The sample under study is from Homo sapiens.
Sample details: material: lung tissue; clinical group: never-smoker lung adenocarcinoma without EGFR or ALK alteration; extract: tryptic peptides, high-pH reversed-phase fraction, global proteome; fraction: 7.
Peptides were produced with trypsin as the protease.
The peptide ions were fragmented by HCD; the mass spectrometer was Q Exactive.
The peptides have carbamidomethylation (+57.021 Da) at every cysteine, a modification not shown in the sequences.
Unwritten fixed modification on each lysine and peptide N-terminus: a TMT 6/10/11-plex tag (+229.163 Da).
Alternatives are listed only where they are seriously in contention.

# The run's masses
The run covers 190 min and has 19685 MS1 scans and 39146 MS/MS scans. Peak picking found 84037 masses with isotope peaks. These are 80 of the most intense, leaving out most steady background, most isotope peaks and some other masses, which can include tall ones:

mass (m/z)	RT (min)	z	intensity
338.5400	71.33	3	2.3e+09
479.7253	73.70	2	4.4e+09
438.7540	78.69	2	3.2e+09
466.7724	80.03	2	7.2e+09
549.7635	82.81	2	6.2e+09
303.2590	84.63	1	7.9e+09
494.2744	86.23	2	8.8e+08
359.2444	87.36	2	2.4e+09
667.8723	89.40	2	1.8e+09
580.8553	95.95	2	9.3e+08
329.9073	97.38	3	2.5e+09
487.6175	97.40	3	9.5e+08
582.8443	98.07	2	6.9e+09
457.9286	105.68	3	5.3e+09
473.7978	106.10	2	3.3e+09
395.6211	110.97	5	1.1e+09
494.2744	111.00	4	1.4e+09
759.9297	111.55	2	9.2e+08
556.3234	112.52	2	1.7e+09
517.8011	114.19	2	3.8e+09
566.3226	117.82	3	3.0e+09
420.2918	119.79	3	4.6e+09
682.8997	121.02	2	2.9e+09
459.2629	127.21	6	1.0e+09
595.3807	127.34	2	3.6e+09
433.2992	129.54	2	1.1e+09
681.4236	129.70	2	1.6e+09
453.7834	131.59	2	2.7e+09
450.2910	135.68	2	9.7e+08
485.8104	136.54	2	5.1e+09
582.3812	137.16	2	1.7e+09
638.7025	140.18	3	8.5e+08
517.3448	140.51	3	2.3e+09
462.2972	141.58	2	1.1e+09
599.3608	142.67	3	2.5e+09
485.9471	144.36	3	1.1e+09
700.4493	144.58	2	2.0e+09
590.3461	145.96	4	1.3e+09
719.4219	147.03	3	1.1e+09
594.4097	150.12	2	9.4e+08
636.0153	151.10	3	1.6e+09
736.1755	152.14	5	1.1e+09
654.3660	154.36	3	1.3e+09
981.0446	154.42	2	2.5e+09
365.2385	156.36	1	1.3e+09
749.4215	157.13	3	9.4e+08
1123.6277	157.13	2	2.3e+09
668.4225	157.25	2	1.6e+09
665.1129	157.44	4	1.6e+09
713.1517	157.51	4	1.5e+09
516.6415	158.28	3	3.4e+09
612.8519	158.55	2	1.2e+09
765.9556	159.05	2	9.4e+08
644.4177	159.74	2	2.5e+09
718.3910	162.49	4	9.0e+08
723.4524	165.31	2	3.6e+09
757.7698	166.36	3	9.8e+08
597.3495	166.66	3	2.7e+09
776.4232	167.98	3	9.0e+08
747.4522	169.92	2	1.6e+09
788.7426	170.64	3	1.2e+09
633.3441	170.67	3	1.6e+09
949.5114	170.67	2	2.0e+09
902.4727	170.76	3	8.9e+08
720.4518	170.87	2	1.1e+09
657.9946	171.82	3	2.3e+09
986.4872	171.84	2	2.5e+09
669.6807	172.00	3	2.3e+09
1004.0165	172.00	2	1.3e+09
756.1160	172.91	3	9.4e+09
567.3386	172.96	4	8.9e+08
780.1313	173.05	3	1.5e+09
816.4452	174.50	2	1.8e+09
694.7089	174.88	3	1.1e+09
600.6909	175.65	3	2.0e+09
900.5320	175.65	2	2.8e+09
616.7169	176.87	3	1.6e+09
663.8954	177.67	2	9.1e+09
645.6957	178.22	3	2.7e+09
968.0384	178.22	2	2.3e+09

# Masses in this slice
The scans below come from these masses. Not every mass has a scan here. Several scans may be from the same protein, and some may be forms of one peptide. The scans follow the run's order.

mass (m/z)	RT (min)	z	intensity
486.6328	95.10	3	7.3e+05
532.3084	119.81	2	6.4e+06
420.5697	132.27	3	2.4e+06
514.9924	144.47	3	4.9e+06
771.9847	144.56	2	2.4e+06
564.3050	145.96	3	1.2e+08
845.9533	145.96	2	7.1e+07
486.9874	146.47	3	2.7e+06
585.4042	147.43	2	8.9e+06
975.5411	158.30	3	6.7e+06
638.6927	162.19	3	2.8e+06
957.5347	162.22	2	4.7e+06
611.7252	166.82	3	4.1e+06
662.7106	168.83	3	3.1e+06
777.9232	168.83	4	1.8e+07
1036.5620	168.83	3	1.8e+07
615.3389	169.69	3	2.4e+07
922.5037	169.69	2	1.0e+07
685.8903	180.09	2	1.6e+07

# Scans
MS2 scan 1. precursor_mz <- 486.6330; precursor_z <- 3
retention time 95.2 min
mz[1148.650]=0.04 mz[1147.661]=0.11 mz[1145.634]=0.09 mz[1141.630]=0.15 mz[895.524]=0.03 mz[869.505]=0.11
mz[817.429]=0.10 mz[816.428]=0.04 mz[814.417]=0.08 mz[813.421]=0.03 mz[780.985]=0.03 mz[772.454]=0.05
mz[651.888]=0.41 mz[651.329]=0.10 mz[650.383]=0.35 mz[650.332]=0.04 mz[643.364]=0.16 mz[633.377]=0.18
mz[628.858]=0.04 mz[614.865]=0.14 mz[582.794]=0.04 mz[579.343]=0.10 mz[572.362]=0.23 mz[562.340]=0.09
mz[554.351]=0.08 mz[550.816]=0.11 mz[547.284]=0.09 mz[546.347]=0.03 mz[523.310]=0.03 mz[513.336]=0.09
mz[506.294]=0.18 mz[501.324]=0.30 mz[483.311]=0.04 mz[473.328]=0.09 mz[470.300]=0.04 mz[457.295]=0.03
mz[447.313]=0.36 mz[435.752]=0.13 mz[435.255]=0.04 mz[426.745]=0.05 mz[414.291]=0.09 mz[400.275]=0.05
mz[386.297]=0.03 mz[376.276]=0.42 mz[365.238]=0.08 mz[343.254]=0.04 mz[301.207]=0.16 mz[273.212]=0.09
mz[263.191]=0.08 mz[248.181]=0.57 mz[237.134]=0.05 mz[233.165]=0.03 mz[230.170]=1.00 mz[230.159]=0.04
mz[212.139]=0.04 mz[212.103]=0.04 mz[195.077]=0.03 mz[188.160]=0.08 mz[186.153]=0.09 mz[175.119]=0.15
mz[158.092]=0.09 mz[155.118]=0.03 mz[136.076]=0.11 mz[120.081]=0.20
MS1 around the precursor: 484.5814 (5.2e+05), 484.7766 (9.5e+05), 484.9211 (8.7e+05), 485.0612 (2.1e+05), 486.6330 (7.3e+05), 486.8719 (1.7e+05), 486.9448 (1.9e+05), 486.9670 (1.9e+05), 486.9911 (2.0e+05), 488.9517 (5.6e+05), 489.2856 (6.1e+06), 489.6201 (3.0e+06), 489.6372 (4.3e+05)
Best candidate: ALSAPRADAK - very strong
Fragment assignments:
- 230.170: intact tag
- 273.212: a1
- 301.207: b1
- 376.276: y1
- 386.297: a2
- 414.291: b2
- 435.255: y6-NH3^2
- 447.313: y2
- 473.328: a3
- 483.311: b3-H2O
- 501.324: b3
- 506.294: b8^2
- 554.351: b4-H2O
- 562.340: y3
- 572.362: b4
- 579.343: y9^2
- 633.377: y4
- 772.454: y5-NH3
- 869.505: y6-NH3

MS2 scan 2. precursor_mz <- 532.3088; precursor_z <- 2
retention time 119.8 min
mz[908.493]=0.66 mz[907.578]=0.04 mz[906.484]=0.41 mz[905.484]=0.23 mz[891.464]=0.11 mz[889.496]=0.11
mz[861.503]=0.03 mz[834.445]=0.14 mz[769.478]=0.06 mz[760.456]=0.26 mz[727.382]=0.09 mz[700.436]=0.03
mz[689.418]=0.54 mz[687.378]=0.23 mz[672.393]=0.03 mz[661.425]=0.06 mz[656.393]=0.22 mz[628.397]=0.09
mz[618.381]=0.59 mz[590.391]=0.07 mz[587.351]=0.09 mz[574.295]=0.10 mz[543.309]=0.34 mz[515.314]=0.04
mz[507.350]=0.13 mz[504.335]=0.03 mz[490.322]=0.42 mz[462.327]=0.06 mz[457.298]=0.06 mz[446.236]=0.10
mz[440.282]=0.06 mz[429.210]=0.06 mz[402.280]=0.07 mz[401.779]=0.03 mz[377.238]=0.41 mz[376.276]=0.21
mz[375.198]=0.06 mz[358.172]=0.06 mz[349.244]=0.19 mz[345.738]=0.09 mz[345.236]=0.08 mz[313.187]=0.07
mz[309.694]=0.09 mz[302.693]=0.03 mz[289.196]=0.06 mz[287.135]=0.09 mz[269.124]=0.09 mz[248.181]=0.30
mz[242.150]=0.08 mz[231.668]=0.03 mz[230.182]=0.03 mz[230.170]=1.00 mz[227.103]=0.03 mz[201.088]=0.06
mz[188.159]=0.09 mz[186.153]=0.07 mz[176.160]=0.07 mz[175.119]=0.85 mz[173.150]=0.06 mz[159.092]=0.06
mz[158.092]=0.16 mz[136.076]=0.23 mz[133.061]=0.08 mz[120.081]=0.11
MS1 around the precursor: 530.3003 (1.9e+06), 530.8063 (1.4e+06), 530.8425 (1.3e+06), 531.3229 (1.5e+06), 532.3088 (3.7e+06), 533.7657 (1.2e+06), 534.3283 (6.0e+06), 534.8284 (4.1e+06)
Best candidate: FLQAAER - very strong
Fragment assignments:
- 120.081: imm. F
- 158.092: y1-NH3
- 175.119: y1
- 201.088: internal AE
- 230.170: intact tag
- 242.150: internal LQ
- 287.135: y2-NH3
- 313.187: internal LQA
- 349.244: a1
- 358.172: y3-NH3
- 375.198: y3
- 377.238: b1
- 429.210: y4-NH3
- 446.236: y4
- 462.327: a2
- 490.322: b2
- 574.295: y5
- 590.391: a3
- 618.381: b3
- 661.425: a4
- 672.393: b4-NH3
- 687.378: y6
- 689.418: b4
- 760.456: b5
- 861.503: a6
- 889.496: b6

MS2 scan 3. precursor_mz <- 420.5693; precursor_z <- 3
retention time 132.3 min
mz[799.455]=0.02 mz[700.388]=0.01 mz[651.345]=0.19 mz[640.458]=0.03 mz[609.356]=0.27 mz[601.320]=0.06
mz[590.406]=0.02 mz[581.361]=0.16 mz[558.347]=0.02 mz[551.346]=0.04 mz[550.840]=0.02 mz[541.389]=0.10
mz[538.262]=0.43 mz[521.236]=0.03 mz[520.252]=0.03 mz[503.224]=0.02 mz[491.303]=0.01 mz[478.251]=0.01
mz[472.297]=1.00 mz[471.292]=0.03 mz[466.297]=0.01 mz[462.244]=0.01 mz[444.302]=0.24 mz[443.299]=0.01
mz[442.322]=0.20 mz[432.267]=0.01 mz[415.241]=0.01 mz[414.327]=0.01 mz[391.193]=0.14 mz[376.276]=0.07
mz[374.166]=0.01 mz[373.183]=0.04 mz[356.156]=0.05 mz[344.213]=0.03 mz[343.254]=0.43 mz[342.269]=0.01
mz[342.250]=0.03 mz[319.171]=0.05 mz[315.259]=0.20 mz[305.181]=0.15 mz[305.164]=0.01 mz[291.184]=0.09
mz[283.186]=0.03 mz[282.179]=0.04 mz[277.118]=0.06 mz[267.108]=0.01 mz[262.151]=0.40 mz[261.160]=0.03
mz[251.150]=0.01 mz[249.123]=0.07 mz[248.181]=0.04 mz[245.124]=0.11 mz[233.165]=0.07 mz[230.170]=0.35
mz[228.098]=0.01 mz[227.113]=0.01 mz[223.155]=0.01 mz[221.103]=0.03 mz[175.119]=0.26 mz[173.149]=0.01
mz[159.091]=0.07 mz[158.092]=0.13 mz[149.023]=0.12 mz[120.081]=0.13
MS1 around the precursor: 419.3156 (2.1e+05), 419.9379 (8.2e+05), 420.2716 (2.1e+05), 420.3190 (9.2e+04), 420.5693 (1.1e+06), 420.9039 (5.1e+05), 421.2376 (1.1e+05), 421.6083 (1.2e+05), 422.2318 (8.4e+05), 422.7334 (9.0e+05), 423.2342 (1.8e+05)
Best candidate: LEHLFESR - very strong
Fragment assignments:
- 120.081: imm. F
- 158.092: y1-NH3
- 175.119: y1
- 223.155: internal HL-CO
- 230.170: intact tag
- 233.165: internal LF-CO
- 245.124: y2-NH3
- 249.123: internal FE-CO
- 251.150: internal HL
- 261.160: internal LF
- 262.151: y2
- 267.108: internal EH
- 277.118: internal FE
- 305.181: b3^2
- 315.259: a1
- 343.254: b1
- 373.183: y3-H2O
- 374.166: y3-NH3
- 391.193: y3
- 444.302: a2
- 472.297: b2
- 520.252: y4-H2O
- 521.236: y4-NH3
- 538.262: y4
- 581.361: a3
- 609.356: b3
- 651.345: y5

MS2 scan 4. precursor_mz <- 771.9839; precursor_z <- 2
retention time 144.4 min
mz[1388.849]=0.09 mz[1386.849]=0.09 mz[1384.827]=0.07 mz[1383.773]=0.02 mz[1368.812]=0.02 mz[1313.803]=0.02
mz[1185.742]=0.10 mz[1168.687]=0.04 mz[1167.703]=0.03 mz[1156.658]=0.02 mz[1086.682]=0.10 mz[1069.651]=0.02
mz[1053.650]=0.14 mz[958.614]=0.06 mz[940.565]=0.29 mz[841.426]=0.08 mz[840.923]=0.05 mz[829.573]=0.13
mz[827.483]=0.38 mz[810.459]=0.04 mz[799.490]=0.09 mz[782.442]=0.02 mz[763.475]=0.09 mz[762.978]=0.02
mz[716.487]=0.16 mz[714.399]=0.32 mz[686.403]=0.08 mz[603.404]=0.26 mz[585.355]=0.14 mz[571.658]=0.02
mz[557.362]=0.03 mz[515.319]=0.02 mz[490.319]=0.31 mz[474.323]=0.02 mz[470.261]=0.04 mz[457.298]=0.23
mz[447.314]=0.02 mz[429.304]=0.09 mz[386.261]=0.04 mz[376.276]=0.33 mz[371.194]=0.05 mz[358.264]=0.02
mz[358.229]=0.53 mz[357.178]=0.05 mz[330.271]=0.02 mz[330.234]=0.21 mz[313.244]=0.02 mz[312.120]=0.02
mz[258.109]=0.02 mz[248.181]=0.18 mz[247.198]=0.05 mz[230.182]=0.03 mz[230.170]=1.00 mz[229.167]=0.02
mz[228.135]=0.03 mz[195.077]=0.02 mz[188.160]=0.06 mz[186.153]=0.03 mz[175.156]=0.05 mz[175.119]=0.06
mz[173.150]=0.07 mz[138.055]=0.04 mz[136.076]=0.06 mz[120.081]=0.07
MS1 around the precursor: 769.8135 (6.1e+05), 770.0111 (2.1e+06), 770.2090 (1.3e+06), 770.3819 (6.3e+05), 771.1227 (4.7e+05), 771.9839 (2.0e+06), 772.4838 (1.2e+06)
Best candidate: QVQELIINK - very strong
Fragment assignments:
- 228.135: internal VQ
- 230.170: intact tag
- 258.109: internal QE
- 330.234: a1
- 357.178: internal VQE
- 358.229: b1
- 358.264: y1-H2O
- 371.194: internal QEL
- 376.276: y1
- 429.304: a2
- 457.298: b2
- 470.261: internal VQEL
- 490.319: y2
- 557.362: a3
- 585.355: b3
- 603.404: y3
- 686.403: a4
- 714.399: b4
- 716.487: y4
- 762.978: prec-H2O^2
- 763.475: prec-NH3^2
- 799.490: a5
- 810.459: b5-NH3
- 827.483: b5
- 829.573: y5
- 940.565: b6
- 958.614: y6
- 1053.650: b7
- 1069.651: y7-NH3
- 1086.682: y7
- 1167.703: b8
- 1185.742: y8

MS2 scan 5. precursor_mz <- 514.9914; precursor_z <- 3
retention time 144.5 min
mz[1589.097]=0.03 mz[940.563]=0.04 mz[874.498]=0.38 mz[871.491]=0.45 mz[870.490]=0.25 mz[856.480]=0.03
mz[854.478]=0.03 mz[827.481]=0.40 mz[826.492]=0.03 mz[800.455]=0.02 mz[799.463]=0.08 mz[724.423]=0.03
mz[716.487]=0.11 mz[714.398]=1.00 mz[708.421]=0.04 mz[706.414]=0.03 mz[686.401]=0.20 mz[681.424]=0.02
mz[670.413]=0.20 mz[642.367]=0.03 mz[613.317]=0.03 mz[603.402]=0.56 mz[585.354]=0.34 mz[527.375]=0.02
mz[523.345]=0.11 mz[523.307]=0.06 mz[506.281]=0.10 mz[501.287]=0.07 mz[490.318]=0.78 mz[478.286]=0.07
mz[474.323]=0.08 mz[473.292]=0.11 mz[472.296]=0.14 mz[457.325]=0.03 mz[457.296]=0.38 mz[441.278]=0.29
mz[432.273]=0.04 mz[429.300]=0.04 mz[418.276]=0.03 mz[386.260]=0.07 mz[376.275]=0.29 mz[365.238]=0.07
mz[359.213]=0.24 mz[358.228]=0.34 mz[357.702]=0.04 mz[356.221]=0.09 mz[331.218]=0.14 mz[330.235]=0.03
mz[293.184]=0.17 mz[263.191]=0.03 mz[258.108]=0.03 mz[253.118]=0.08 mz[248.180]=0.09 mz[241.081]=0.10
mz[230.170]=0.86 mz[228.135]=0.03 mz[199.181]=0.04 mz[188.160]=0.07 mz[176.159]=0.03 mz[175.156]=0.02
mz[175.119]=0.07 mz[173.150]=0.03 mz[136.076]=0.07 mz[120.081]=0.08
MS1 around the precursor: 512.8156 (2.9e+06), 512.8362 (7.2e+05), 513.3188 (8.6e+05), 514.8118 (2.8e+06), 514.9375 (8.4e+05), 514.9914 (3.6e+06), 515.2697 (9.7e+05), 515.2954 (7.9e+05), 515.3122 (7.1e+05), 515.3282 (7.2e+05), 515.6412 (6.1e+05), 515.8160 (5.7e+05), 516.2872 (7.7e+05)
The same neutral mass as scan 4, at another charge and at about the same time. Recurring here: that scan's b3, b4, b5, b6, y1, y2, y3 and y4.
Best candidate: QVQELIINK - very strong
Fragment assignments:
- 228.135: internal VQ
- 230.170: intact tag
- 258.108: internal QE
- 330.235: a1
- 358.228: b1
- 376.275: y1
- 429.300: a2
- 457.296: b2
- 473.292: y2-NH3
- 490.318: y2
- 585.354: b3
- 603.402: y3
- 686.401: a4
- 714.398: b4
- 716.487: y4
- 827.481: b5
- 940.563: b6

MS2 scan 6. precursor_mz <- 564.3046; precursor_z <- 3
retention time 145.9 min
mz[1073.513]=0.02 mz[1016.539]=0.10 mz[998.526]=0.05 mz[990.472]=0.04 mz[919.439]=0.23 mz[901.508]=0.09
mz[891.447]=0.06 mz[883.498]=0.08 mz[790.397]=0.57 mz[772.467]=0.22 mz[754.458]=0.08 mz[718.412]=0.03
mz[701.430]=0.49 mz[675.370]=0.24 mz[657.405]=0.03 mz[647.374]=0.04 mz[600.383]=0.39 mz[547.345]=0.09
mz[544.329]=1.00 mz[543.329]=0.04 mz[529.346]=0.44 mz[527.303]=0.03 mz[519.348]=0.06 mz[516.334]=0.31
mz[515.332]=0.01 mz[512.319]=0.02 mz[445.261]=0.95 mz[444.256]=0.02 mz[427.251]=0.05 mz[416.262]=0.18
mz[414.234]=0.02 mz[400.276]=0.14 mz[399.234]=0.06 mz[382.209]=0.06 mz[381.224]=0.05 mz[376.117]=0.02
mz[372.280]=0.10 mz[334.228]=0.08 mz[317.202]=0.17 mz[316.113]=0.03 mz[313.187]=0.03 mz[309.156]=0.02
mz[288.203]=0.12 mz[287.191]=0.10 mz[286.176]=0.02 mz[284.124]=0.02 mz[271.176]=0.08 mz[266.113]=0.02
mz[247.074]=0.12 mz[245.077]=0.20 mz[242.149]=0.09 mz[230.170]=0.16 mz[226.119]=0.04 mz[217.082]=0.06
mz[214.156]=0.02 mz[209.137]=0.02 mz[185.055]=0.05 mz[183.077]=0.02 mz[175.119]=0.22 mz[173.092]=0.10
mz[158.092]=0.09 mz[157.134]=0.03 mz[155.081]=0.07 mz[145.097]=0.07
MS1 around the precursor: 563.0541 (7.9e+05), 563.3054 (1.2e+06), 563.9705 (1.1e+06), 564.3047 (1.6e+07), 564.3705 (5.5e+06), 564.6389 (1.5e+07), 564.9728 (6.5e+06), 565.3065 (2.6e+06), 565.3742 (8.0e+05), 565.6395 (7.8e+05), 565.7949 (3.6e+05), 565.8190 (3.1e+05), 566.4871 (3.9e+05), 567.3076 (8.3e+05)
Best candidate: SQVMDEATALQLR - very strong
Fragment assignments:
- 145.097: internal AT-CO
- 155.081: internal AT-H2O
- 158.092: y1-NH3
- 173.092: internal AT
- 175.119: y1
- 214.156: internal LQ-CO
- 217.082: internal DE-CO
- 230.170: intact tag
- 242.149: internal LQ
- 245.077: internal DE
- 247.074: internal MD
- 271.176: y2-NH3
- 286.176: internal TAL
- 288.203: y2
- 313.187: internal ALQ
- 316.113: internal DEA
- 317.202: b1
- 376.117: internal MDE
- 399.234: y3-NH3
- 414.234: internal TALQ
- 416.262: y3
- 427.251: b2-H2O
- 445.261: b2
- 512.319: y4-NH3
- 516.334: a3
- 527.303: b3-NH3
- 529.346: y4
- 544.329: b3
- 600.383: y5
- 647.374: a4
- 675.370: b4
- 701.430: y6
- 754.458: y7-H2O
- 772.467: y7
- 790.397: b5
- 883.498: y8-H2O
- 891.447: a6
- 901.508: y8
- 919.439: b6
- 990.472: b7
- 998.526: y9-H2O
- 1016.539: y9
- 1073.513: b8-H2O

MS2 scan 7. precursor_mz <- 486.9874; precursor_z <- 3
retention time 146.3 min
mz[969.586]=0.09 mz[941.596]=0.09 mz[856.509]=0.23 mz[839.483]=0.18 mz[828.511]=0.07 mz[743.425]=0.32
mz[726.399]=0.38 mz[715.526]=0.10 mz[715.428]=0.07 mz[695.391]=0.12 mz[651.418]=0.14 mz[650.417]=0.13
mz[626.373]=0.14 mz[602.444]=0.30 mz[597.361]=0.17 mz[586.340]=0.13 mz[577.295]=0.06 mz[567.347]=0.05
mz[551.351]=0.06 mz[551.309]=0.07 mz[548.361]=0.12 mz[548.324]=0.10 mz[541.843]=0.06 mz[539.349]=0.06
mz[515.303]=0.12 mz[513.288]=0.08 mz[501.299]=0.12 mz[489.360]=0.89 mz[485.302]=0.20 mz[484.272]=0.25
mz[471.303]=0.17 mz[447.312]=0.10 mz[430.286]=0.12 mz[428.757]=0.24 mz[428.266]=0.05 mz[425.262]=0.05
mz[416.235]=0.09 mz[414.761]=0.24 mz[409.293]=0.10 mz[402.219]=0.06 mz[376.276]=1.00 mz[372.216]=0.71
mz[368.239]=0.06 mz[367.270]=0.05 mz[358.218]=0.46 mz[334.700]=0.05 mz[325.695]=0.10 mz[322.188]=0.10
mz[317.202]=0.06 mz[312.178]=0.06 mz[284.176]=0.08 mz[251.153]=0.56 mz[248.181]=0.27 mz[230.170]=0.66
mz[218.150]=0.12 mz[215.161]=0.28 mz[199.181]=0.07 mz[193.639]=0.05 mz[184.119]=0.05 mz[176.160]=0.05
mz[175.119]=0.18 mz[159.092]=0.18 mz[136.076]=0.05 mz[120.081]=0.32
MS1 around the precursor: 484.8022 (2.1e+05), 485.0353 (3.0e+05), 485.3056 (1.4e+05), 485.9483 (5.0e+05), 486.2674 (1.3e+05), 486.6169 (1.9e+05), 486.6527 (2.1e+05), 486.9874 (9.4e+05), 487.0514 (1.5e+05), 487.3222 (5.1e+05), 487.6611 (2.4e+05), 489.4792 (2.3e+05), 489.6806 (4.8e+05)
Best candidate: RDIELLLK with an M+1 precursor - very strong
Fragment assignments:
- 193.639: b1^2
- 230.170: intact tag
- 251.153: b2^2
- 372.216: b4^2
- 376.276: y1
- 428.757: b5^2
- 484.272: b2-NH3
- 485.302: b6^2
- 489.360: y2
- 501.299: b2
- 541.843: b7^2
- 597.361: b3-NH3
- 602.444: y3
- 715.428: a4
- 715.526: y4
- 726.399: b4-NH3
- 743.425: b4
- 828.511: a5
- 839.483: b5-NH3
- 856.509: b5
- 941.596: a6
- 969.586: b6

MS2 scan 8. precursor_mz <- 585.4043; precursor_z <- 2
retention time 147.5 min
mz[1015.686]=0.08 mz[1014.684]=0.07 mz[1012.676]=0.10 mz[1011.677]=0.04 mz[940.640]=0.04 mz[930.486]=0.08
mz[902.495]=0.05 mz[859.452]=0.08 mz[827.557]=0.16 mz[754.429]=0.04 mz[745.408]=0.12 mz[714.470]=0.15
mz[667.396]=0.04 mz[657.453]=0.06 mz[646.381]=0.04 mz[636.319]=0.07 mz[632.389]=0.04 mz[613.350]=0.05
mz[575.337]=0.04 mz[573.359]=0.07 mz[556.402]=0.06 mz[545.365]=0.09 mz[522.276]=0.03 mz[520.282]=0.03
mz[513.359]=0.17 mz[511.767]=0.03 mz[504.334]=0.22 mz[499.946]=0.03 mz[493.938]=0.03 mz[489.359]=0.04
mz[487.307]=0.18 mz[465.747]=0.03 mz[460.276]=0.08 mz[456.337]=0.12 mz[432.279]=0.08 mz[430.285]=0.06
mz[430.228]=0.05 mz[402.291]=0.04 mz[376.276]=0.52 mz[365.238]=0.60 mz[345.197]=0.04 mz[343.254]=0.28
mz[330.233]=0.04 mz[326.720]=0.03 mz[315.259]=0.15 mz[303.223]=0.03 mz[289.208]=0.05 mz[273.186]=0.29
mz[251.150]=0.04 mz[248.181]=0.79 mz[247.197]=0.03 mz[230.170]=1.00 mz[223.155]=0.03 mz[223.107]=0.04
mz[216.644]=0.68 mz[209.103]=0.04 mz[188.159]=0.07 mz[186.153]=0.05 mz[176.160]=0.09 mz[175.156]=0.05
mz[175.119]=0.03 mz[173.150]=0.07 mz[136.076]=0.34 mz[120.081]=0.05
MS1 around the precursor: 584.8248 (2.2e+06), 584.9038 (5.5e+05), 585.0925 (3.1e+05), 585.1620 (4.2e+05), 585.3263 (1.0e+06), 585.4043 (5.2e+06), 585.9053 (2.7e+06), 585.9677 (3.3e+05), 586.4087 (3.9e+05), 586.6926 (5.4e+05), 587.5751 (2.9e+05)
Best candidate: LLGAPLK - weak or LIGAPLK - very weak
Fragment assignments (top candidate):
- 230.170: intact tag
- 315.259: a1
- 343.254: b1
- 376.276: y1
- 456.337: b2
- 489.359: y2
- 513.359: b3
- 657.453: y4
- 714.470: y5
- 827.557: y6

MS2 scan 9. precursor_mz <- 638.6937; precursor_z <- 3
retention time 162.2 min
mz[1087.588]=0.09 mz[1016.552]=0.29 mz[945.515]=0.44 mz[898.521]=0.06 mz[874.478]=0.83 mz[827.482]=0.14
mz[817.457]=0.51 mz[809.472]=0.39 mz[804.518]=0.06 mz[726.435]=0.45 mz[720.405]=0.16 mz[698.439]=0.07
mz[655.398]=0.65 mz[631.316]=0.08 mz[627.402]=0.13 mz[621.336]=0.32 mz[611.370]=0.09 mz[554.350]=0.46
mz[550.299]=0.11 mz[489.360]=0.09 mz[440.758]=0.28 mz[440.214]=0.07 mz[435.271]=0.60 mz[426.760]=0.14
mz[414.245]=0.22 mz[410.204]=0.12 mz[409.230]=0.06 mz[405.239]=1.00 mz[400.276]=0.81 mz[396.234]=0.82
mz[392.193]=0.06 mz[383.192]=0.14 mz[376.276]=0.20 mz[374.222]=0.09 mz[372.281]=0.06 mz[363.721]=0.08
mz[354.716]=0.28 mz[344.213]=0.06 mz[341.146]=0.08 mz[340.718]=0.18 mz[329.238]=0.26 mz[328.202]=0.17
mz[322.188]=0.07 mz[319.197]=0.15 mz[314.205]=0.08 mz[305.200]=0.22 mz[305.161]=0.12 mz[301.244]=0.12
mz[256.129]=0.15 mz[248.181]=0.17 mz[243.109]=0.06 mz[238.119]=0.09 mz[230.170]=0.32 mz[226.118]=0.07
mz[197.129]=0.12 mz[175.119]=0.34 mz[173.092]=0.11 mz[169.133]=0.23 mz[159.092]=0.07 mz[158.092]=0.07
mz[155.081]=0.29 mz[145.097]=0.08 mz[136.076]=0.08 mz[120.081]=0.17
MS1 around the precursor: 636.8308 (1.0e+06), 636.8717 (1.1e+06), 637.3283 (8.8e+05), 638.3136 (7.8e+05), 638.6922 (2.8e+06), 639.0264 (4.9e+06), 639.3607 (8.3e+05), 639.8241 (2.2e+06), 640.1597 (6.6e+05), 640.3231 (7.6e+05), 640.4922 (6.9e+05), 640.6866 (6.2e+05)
Best candidate: VAPGTATAAAGPVADLFR - very strong
Fragment assignments:
- 120.081: imm. F
- 145.097: internal TA-CO
- 155.081: internal PG
- 158.092: y1-NH3
- 169.133: internal PV-CO
- 173.092: internal TA
- 175.119: y1
- 197.129: internal PV
- 226.118: internal APG
- 230.170: intact tag
- 238.119: internal PGT-H2O
- 256.129: internal PGT
- 301.244: a1
- 305.161: y2-NH3
- 322.188: y2
- 329.238: b1
- 372.281: a2
- 383.192: internal PVAD
- 400.276: b2
- 409.230: y7^2
- 435.271: y3
- 550.299: y4
- 554.350: b4
- 621.336: y5
- 627.402: a5
- 655.398: b5
- 698.439: a6
- 720.405: y6
- 726.435: b6
- 809.472: b7-H2O
- 817.457: y7
- 827.482: b7
- 874.478: y8
- 898.521: b8
- 945.515: y9
- 1016.552: y10
- 1087.588: y11

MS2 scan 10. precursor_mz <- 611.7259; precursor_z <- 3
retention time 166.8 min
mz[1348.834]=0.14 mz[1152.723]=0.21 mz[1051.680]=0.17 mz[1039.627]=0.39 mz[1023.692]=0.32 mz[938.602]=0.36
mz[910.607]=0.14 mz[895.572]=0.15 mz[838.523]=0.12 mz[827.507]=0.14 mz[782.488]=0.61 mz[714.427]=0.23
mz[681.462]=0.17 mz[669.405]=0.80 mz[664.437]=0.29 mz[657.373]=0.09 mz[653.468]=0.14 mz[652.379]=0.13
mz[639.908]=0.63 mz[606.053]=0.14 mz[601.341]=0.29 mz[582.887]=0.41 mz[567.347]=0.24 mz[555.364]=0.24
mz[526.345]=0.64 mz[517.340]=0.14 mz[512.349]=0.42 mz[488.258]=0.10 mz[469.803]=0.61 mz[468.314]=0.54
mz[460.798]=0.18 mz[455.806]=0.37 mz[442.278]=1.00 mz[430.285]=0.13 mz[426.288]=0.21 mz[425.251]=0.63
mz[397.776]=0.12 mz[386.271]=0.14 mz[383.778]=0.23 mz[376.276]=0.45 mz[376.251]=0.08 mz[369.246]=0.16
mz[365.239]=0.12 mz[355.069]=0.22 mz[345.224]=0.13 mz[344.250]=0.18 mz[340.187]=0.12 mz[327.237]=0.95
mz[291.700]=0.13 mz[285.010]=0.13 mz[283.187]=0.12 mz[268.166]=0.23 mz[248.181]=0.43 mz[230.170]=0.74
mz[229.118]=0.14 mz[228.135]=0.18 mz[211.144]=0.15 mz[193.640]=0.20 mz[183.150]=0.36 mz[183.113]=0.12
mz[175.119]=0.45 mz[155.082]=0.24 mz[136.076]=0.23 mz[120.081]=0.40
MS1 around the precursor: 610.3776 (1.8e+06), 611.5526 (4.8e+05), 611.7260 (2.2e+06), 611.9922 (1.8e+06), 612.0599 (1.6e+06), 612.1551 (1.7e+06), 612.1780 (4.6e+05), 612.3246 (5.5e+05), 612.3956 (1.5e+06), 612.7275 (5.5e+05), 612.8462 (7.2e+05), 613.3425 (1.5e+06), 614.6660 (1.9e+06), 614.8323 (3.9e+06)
Best candidate: RVPVLGSLLNLPGIR - very strong
Fragment assignments:
- 155.082: internal PG
- 175.119: y1
- 183.150: internal LP-CO
- 193.640: b1^2
- 211.144: internal LP
- 228.135: internal LN
- 230.170: intact tag
- 268.166: internal LPG
- 283.187: b3-NH3^2
- 291.700: b3^2
- 345.224: y3
- 386.271: b1
- 397.776: b5^2
- 425.251: y4-NH3
- 426.288: b6^2
- 442.278: y4
- 460.798: b7-H2O^2
- 468.314: b2-NH3
- 469.803: b7^2
- 517.340: b8-H2O^2
- 526.345: b8^2
- 555.364: y5
- 567.347: internal PVLGSL
- 582.887: b9^2
- 606.053: prec-NH3^3
- 639.908: b10^2
- 652.379: y6-NH3
- 653.468: a4
- 664.437: b4-NH3
- 669.405: y6
- 681.462: b4
- 782.488: y7
- 895.572: y8
- 910.607: a7
- 938.602: b7
- 1023.692: a8
- 1039.627: y10
- 1051.680: b8
- 1348.834: y13

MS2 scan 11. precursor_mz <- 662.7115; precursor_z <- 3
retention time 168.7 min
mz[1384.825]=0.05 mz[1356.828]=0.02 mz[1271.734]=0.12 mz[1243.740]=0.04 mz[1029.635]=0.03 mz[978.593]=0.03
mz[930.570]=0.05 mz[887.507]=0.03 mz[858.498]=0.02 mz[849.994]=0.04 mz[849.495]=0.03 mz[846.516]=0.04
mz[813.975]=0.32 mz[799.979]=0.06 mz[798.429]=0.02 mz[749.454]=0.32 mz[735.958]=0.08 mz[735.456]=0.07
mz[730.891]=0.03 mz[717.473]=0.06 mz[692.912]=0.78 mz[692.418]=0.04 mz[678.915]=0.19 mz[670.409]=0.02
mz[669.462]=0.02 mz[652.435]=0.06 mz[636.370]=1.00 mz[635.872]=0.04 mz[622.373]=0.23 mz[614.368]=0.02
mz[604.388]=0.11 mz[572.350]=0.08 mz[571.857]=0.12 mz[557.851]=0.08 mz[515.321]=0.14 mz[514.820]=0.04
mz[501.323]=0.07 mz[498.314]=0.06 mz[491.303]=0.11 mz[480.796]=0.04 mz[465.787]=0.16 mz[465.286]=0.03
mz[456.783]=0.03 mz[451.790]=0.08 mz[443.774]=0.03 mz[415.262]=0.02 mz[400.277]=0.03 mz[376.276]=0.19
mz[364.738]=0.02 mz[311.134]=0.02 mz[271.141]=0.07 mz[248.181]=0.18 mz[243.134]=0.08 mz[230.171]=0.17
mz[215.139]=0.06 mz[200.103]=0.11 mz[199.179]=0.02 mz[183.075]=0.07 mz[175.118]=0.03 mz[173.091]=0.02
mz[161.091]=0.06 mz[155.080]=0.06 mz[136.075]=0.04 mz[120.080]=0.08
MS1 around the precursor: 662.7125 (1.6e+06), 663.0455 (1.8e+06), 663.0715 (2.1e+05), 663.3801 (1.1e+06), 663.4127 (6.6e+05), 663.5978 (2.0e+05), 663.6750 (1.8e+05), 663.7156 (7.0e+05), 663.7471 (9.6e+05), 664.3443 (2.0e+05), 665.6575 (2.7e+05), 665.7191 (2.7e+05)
Best candidate: GIIRPGTAFELLEAQAA - very strong
Fragment assignments:
- 120.080: imm. F
- 155.080: internal PG
- 161.091: y2
- 173.091: internal TA
- 200.103: internal AQ
- 215.139: internal EL-CO
- 230.171: intact tag
- 243.134: internal EL
- 271.141: y3-H2O
- 400.277: b2
- 498.314: b8^2
- 636.370: b10^2
- 652.435: b4-NH3
- 669.462: b4
- 692.912: b11^2
- 749.454: b12^2
- 813.975: b13^2
- 849.495: b14^2
- 849.994: b14^2+i
- 978.593: b8-NH3
- 1243.740: a10
- 1271.734: b10
- 1356.828: a11
- 1384.825: b11

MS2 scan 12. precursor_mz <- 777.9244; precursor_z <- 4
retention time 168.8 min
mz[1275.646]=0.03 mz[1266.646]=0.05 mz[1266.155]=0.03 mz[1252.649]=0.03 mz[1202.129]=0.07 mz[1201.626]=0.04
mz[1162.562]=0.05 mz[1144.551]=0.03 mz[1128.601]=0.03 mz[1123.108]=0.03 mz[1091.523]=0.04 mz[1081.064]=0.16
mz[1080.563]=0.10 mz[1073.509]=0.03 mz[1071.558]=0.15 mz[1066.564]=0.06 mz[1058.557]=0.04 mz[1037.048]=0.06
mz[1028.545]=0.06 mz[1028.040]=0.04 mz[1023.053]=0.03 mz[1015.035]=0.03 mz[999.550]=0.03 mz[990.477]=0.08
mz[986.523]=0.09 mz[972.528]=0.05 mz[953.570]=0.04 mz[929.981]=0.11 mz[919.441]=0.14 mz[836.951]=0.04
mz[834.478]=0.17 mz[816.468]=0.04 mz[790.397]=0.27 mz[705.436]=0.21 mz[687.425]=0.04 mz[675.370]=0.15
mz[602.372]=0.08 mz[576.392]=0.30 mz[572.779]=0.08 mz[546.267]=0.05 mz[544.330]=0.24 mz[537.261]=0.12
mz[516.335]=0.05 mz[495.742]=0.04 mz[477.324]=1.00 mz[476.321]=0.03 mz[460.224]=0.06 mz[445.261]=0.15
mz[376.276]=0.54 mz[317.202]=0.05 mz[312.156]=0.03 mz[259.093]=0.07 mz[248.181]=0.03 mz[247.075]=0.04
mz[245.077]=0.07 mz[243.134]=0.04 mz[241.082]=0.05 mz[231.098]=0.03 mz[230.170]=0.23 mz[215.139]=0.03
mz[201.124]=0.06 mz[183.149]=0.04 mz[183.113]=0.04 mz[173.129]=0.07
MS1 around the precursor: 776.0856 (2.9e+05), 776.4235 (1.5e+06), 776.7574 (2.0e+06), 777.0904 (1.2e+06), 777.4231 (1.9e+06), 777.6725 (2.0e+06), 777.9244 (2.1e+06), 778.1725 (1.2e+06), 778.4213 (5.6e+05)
Best candidate: SQVMDEATALQLREGLTSIEEVTK with an M+2 precursor - very strong
Fragment assignments:
- 173.129: internal SI-CO
- 183.113: internal SI-H2O
- 201.124: internal SI
- 215.139: internal LT
- 230.170: intact tag
- 231.098: internal EE-CO
- 241.082: internal EE-H2O
- 243.134: internal IE
- 245.077: internal DE
- 247.075: internal MD
- 259.093: internal EE
- 317.202: b1
- 376.276: y1
- 445.261: b2
- 477.324: y2
- 516.335: a3
- 544.330: b3
- 576.392: y3
- 675.370: b4
- 687.425: y4-H2O
- 705.436: y4
- 790.397: b5
- 816.468: y5-H2O
- 834.478: y5
- 836.951: b13^2
- 919.441: b6
- 929.981: b15^2
- 986.523: b16^2
- 990.477: b7
- 1028.040: b17-H2O^2
- 1028.545: b17-H2O^2+i
- 1037.048: b17^2
- 1071.558: b18-H2O^2
- 1073.509: b8-H2O
- 1080.563: b18^2
- 1081.064: b18^2+i
- 1091.523: b8
- 1128.601: b19-NH3^2
- 1144.551: b9-H2O
- 1162.562: b9
- 1201.626: b20^2
- 1202.129: b20^2+i
- 1266.155: b21^2
- 1266.646: b21^2+i
- 1275.646: b10

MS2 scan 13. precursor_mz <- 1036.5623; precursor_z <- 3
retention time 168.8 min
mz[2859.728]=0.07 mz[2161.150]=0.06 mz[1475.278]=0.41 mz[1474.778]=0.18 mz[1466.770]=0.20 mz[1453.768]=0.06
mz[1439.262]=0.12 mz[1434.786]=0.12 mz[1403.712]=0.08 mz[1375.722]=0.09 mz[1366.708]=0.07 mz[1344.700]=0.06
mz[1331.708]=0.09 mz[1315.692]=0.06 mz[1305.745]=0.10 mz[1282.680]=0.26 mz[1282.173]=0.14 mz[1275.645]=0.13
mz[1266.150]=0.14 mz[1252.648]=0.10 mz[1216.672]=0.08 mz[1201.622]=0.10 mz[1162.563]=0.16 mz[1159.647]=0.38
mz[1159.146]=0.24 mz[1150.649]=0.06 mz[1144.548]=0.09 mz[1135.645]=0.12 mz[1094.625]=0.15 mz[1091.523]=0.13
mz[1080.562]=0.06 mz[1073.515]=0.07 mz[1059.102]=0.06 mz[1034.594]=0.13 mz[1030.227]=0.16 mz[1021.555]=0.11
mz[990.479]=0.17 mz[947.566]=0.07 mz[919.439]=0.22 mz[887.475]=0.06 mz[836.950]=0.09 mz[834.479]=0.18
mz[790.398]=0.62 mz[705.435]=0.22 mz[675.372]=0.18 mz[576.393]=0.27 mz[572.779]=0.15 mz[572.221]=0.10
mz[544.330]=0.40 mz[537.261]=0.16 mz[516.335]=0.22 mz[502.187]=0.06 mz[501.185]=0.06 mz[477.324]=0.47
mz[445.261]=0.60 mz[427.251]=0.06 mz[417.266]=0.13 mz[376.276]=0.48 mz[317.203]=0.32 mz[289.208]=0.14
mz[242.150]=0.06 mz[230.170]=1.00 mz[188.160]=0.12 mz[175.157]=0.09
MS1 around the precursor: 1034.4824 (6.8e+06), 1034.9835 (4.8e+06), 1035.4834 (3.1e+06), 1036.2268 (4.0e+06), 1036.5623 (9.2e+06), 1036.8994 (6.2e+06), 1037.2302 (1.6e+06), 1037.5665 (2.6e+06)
Best candidate: SQVMDEATALQLREGLTSIEEVTK with an M+1 precursor - very strong
Fragment assignments:
- 230.170: intact tag
- 242.150: internal LQ
- 289.208: a1
- 317.203: b1
- 376.276: y1
- 417.266: a2
- 427.251: b2-H2O
- 445.261: b2
- 477.324: y2
- 516.335: a3
- 544.330: b3
- 576.393: y3
- 675.372: b4
- 705.435: y4
- 790.398: b5
- 834.479: y5
- 836.950: b13^2
- 919.439: b6
- 947.566: y6
- 990.479: b7
- 1030.227: prec-H2O^3
- 1034.594: y7
- 1059.102: y17^2
- 1073.515: b8-H2O
- 1080.562: b18^2
- 1091.523: b8
- 1094.625: y18^2
- 1135.645: y8
- 1144.548: b9-H2O
- 1159.146: y19^2
- 1159.647: y19^2+i
- 1162.563: b9
- 1201.622: b20^2
- 1266.150: b21^2
- 1275.645: b10
- 1282.173: y21^2
- 1282.680: y21^2+i
- 1305.745: y10
- 1315.692: b22^2
- 1331.708: y22^2
- 1403.712: b11
- 1434.786: y11

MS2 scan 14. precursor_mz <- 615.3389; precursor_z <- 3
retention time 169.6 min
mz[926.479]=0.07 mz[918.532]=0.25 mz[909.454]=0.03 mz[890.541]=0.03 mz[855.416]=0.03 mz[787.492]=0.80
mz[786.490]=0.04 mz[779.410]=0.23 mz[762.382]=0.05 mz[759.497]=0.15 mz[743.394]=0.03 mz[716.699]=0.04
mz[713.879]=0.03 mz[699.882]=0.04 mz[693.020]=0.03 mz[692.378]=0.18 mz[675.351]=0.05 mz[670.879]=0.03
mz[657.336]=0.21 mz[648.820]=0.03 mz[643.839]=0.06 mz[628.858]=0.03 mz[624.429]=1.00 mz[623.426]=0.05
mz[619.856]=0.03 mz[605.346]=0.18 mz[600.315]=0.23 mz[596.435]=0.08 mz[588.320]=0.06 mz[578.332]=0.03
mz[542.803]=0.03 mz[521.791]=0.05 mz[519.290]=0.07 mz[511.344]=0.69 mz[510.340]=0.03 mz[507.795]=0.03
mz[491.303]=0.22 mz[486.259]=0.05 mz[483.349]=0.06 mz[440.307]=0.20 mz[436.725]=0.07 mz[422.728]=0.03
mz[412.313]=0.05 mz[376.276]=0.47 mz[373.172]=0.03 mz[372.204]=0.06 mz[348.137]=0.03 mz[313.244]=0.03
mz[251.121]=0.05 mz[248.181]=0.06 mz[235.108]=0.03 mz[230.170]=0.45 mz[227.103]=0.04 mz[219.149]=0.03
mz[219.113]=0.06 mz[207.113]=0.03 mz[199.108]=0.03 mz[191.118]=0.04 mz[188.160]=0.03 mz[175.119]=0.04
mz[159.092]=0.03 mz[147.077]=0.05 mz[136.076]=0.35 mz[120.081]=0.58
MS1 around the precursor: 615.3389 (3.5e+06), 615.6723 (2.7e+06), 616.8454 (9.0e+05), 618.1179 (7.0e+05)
Best candidate: PLALYMFSSNDK - very strong
Fragment assignments:
- 120.081: imm. F
- 136.076: imm. Y
- 207.113: internal FS-CO
- 230.170: intact tag
- 235.108: internal FS
- 376.276: y1
- 412.313: a2
- 440.307: b2
- 483.349: a3
- 491.303: y2
- 511.344: b3
- 588.320: y3-NH3
- 596.435: a4
- 605.346: y3
- 624.429: b4
- 675.351: y4-NH3
- 692.378: y4
- 759.497: a5
- 762.382: y5-NH3
- 779.410: y5
- 787.492: b5
- 890.541: a6
- 909.454: y6-NH3
- 918.532: b6
- 926.479: y6

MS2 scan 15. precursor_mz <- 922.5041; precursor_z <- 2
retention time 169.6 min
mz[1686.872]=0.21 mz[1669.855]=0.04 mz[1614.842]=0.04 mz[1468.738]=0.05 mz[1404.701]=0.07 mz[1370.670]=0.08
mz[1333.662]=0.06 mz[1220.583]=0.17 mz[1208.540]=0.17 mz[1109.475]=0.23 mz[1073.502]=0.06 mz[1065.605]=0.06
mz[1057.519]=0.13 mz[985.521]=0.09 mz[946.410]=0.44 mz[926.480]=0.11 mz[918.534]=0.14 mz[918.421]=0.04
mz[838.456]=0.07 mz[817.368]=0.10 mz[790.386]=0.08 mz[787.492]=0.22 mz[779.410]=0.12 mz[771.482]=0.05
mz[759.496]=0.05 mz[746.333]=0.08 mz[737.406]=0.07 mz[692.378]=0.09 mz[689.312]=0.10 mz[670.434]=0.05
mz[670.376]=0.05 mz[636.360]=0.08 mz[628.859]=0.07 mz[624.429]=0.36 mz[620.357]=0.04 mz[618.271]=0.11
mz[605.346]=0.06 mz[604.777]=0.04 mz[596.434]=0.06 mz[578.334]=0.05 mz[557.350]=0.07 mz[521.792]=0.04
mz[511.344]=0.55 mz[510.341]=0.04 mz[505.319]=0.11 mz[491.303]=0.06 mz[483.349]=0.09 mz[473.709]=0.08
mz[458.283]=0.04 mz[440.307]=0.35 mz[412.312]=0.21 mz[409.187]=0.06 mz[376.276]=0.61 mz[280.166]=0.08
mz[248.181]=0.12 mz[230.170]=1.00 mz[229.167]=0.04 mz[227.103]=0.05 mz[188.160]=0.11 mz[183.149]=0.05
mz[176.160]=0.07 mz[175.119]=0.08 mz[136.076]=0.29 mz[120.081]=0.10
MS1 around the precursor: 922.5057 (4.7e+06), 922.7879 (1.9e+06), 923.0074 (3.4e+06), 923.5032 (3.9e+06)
The same neutral mass as scan 14, at another charge and at about the same time. The peaks in common include that scan's b5, b6, y1, y2, y3, y4, y5 and y6.
Best candidate: PLALYMFSSNDK - very strong
Fragment assignments:
- 120.081: imm. F
- 136.076: imm. Y
- 230.170: intact tag
- 376.276: y1
- 412.312: a2
- 440.307: b2
- 483.349: a3
- 491.303: y2
- 511.344: b3
- 596.434: a4
- 605.346: y3
- 624.429: b4
- 692.378: y4
- 759.496: a5
- 779.410: y5
- 787.492: b5
- 918.534: b6
- 926.480: y6
- 1057.519: y7
- 1065.605: b7
- 1220.583: y8
- 1333.662: y9
- 1404.701: y10
- 1468.738: b11

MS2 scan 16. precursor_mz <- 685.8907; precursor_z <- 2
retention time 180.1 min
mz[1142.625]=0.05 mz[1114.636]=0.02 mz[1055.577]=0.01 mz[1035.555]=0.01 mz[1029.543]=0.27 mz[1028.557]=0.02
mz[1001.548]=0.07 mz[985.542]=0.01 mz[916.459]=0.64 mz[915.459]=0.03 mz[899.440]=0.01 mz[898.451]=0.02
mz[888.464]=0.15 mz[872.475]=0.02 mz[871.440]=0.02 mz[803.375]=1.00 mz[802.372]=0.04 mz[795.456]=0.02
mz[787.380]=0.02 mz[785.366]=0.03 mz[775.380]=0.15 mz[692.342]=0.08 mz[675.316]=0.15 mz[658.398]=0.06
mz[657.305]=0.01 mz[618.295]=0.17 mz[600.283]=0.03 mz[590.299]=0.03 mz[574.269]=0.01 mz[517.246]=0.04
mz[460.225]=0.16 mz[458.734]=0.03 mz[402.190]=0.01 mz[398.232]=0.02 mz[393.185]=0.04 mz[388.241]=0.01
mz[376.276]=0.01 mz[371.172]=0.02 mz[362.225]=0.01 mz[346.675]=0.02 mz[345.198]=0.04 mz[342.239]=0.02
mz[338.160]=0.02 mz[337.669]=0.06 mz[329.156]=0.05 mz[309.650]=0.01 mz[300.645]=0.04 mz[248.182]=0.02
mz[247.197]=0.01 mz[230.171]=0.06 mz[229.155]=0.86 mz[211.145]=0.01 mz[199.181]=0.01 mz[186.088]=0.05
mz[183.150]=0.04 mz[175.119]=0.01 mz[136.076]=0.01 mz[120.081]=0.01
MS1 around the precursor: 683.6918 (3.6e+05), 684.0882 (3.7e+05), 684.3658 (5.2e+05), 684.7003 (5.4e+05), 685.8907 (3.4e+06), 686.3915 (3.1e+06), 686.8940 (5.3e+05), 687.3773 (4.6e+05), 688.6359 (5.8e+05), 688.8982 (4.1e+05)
Best candidate: DDGTGQLLLPL - very strong
Fragment assignments:
- 186.088: internal GQ
- 211.145: y2-H2O
- 229.155: y2
- 230.171: intact tag
- 342.239: y3
- 345.198: b1
- 460.225: b2
- 517.246: b3
- 590.299: a4
- 600.283: b4-H2O
- 618.295: b4
- 657.305: b5-H2O
- 675.316: b5
- 775.380: a6
- 785.366: b6-H2O
- 803.375: b6
- 888.464: a7
- 898.451: b7-H2O
- 899.440: b7-NH3
- 916.459: b7
- 1001.548: a8
- 1029.543: b8
- 1114.636: a9
- 1142.625: b9

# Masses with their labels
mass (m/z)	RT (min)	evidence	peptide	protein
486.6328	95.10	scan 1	ALSAPRADAK	PLEC
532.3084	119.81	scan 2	FLQAAER	TAGLN2
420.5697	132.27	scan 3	LEHLFESR	FHOD1
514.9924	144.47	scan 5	QVQELIINK	SYMPK
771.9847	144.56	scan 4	QVQELIINK	SYMPK
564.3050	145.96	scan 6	SQVMDEATALQLR	PLEC
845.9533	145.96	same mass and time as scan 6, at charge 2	SQVMDEATALQLR	PLEC
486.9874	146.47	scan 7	RDIELLLK with an M+1 precursor	SYMPK
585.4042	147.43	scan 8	LLGAPLK (only a guess)	FHOD1 (or a close relative), if the peptide is right
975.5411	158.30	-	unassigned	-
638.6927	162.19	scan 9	VAPGTATAAAGPVADLFR	REPS2
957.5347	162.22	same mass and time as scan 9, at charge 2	VAPGTATAAAGPVADLFR	REPS2
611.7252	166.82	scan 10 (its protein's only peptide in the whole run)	RVPVLGSLLNLPGIR	GOLT1B (rests on one peptide)
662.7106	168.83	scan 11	GIIRPGTAFELLEAQAA	PLEC
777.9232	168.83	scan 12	SQVMDEATALQLREGLTSIEEVTK with an M+2 precursor	PLEC
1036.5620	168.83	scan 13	SQVMDEATALQLREGLTSIEEVTK with an M+1 precursor	PLEC
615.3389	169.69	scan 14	PLALYMFSSNDK	ALDH3A1
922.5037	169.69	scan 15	PLALYMFSSNDK	ALDH3A1
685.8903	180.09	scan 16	DDGTGQLLLPL	PLEC

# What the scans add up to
- Scans 1, 6, 11, 12, 13 and 16: 5 peptides of Plectin (PLEC, Q15149). These scans cover residues 3307-3316, 4004-4014, 4037-4060 and 4093-4109 of its 4684 residues.
- Scans 4, 5 and 7: 2 peptides of Symplekin (SYMPK, Q92797). These scans cover residues 57-65 and 102-109 of its 1274 residues.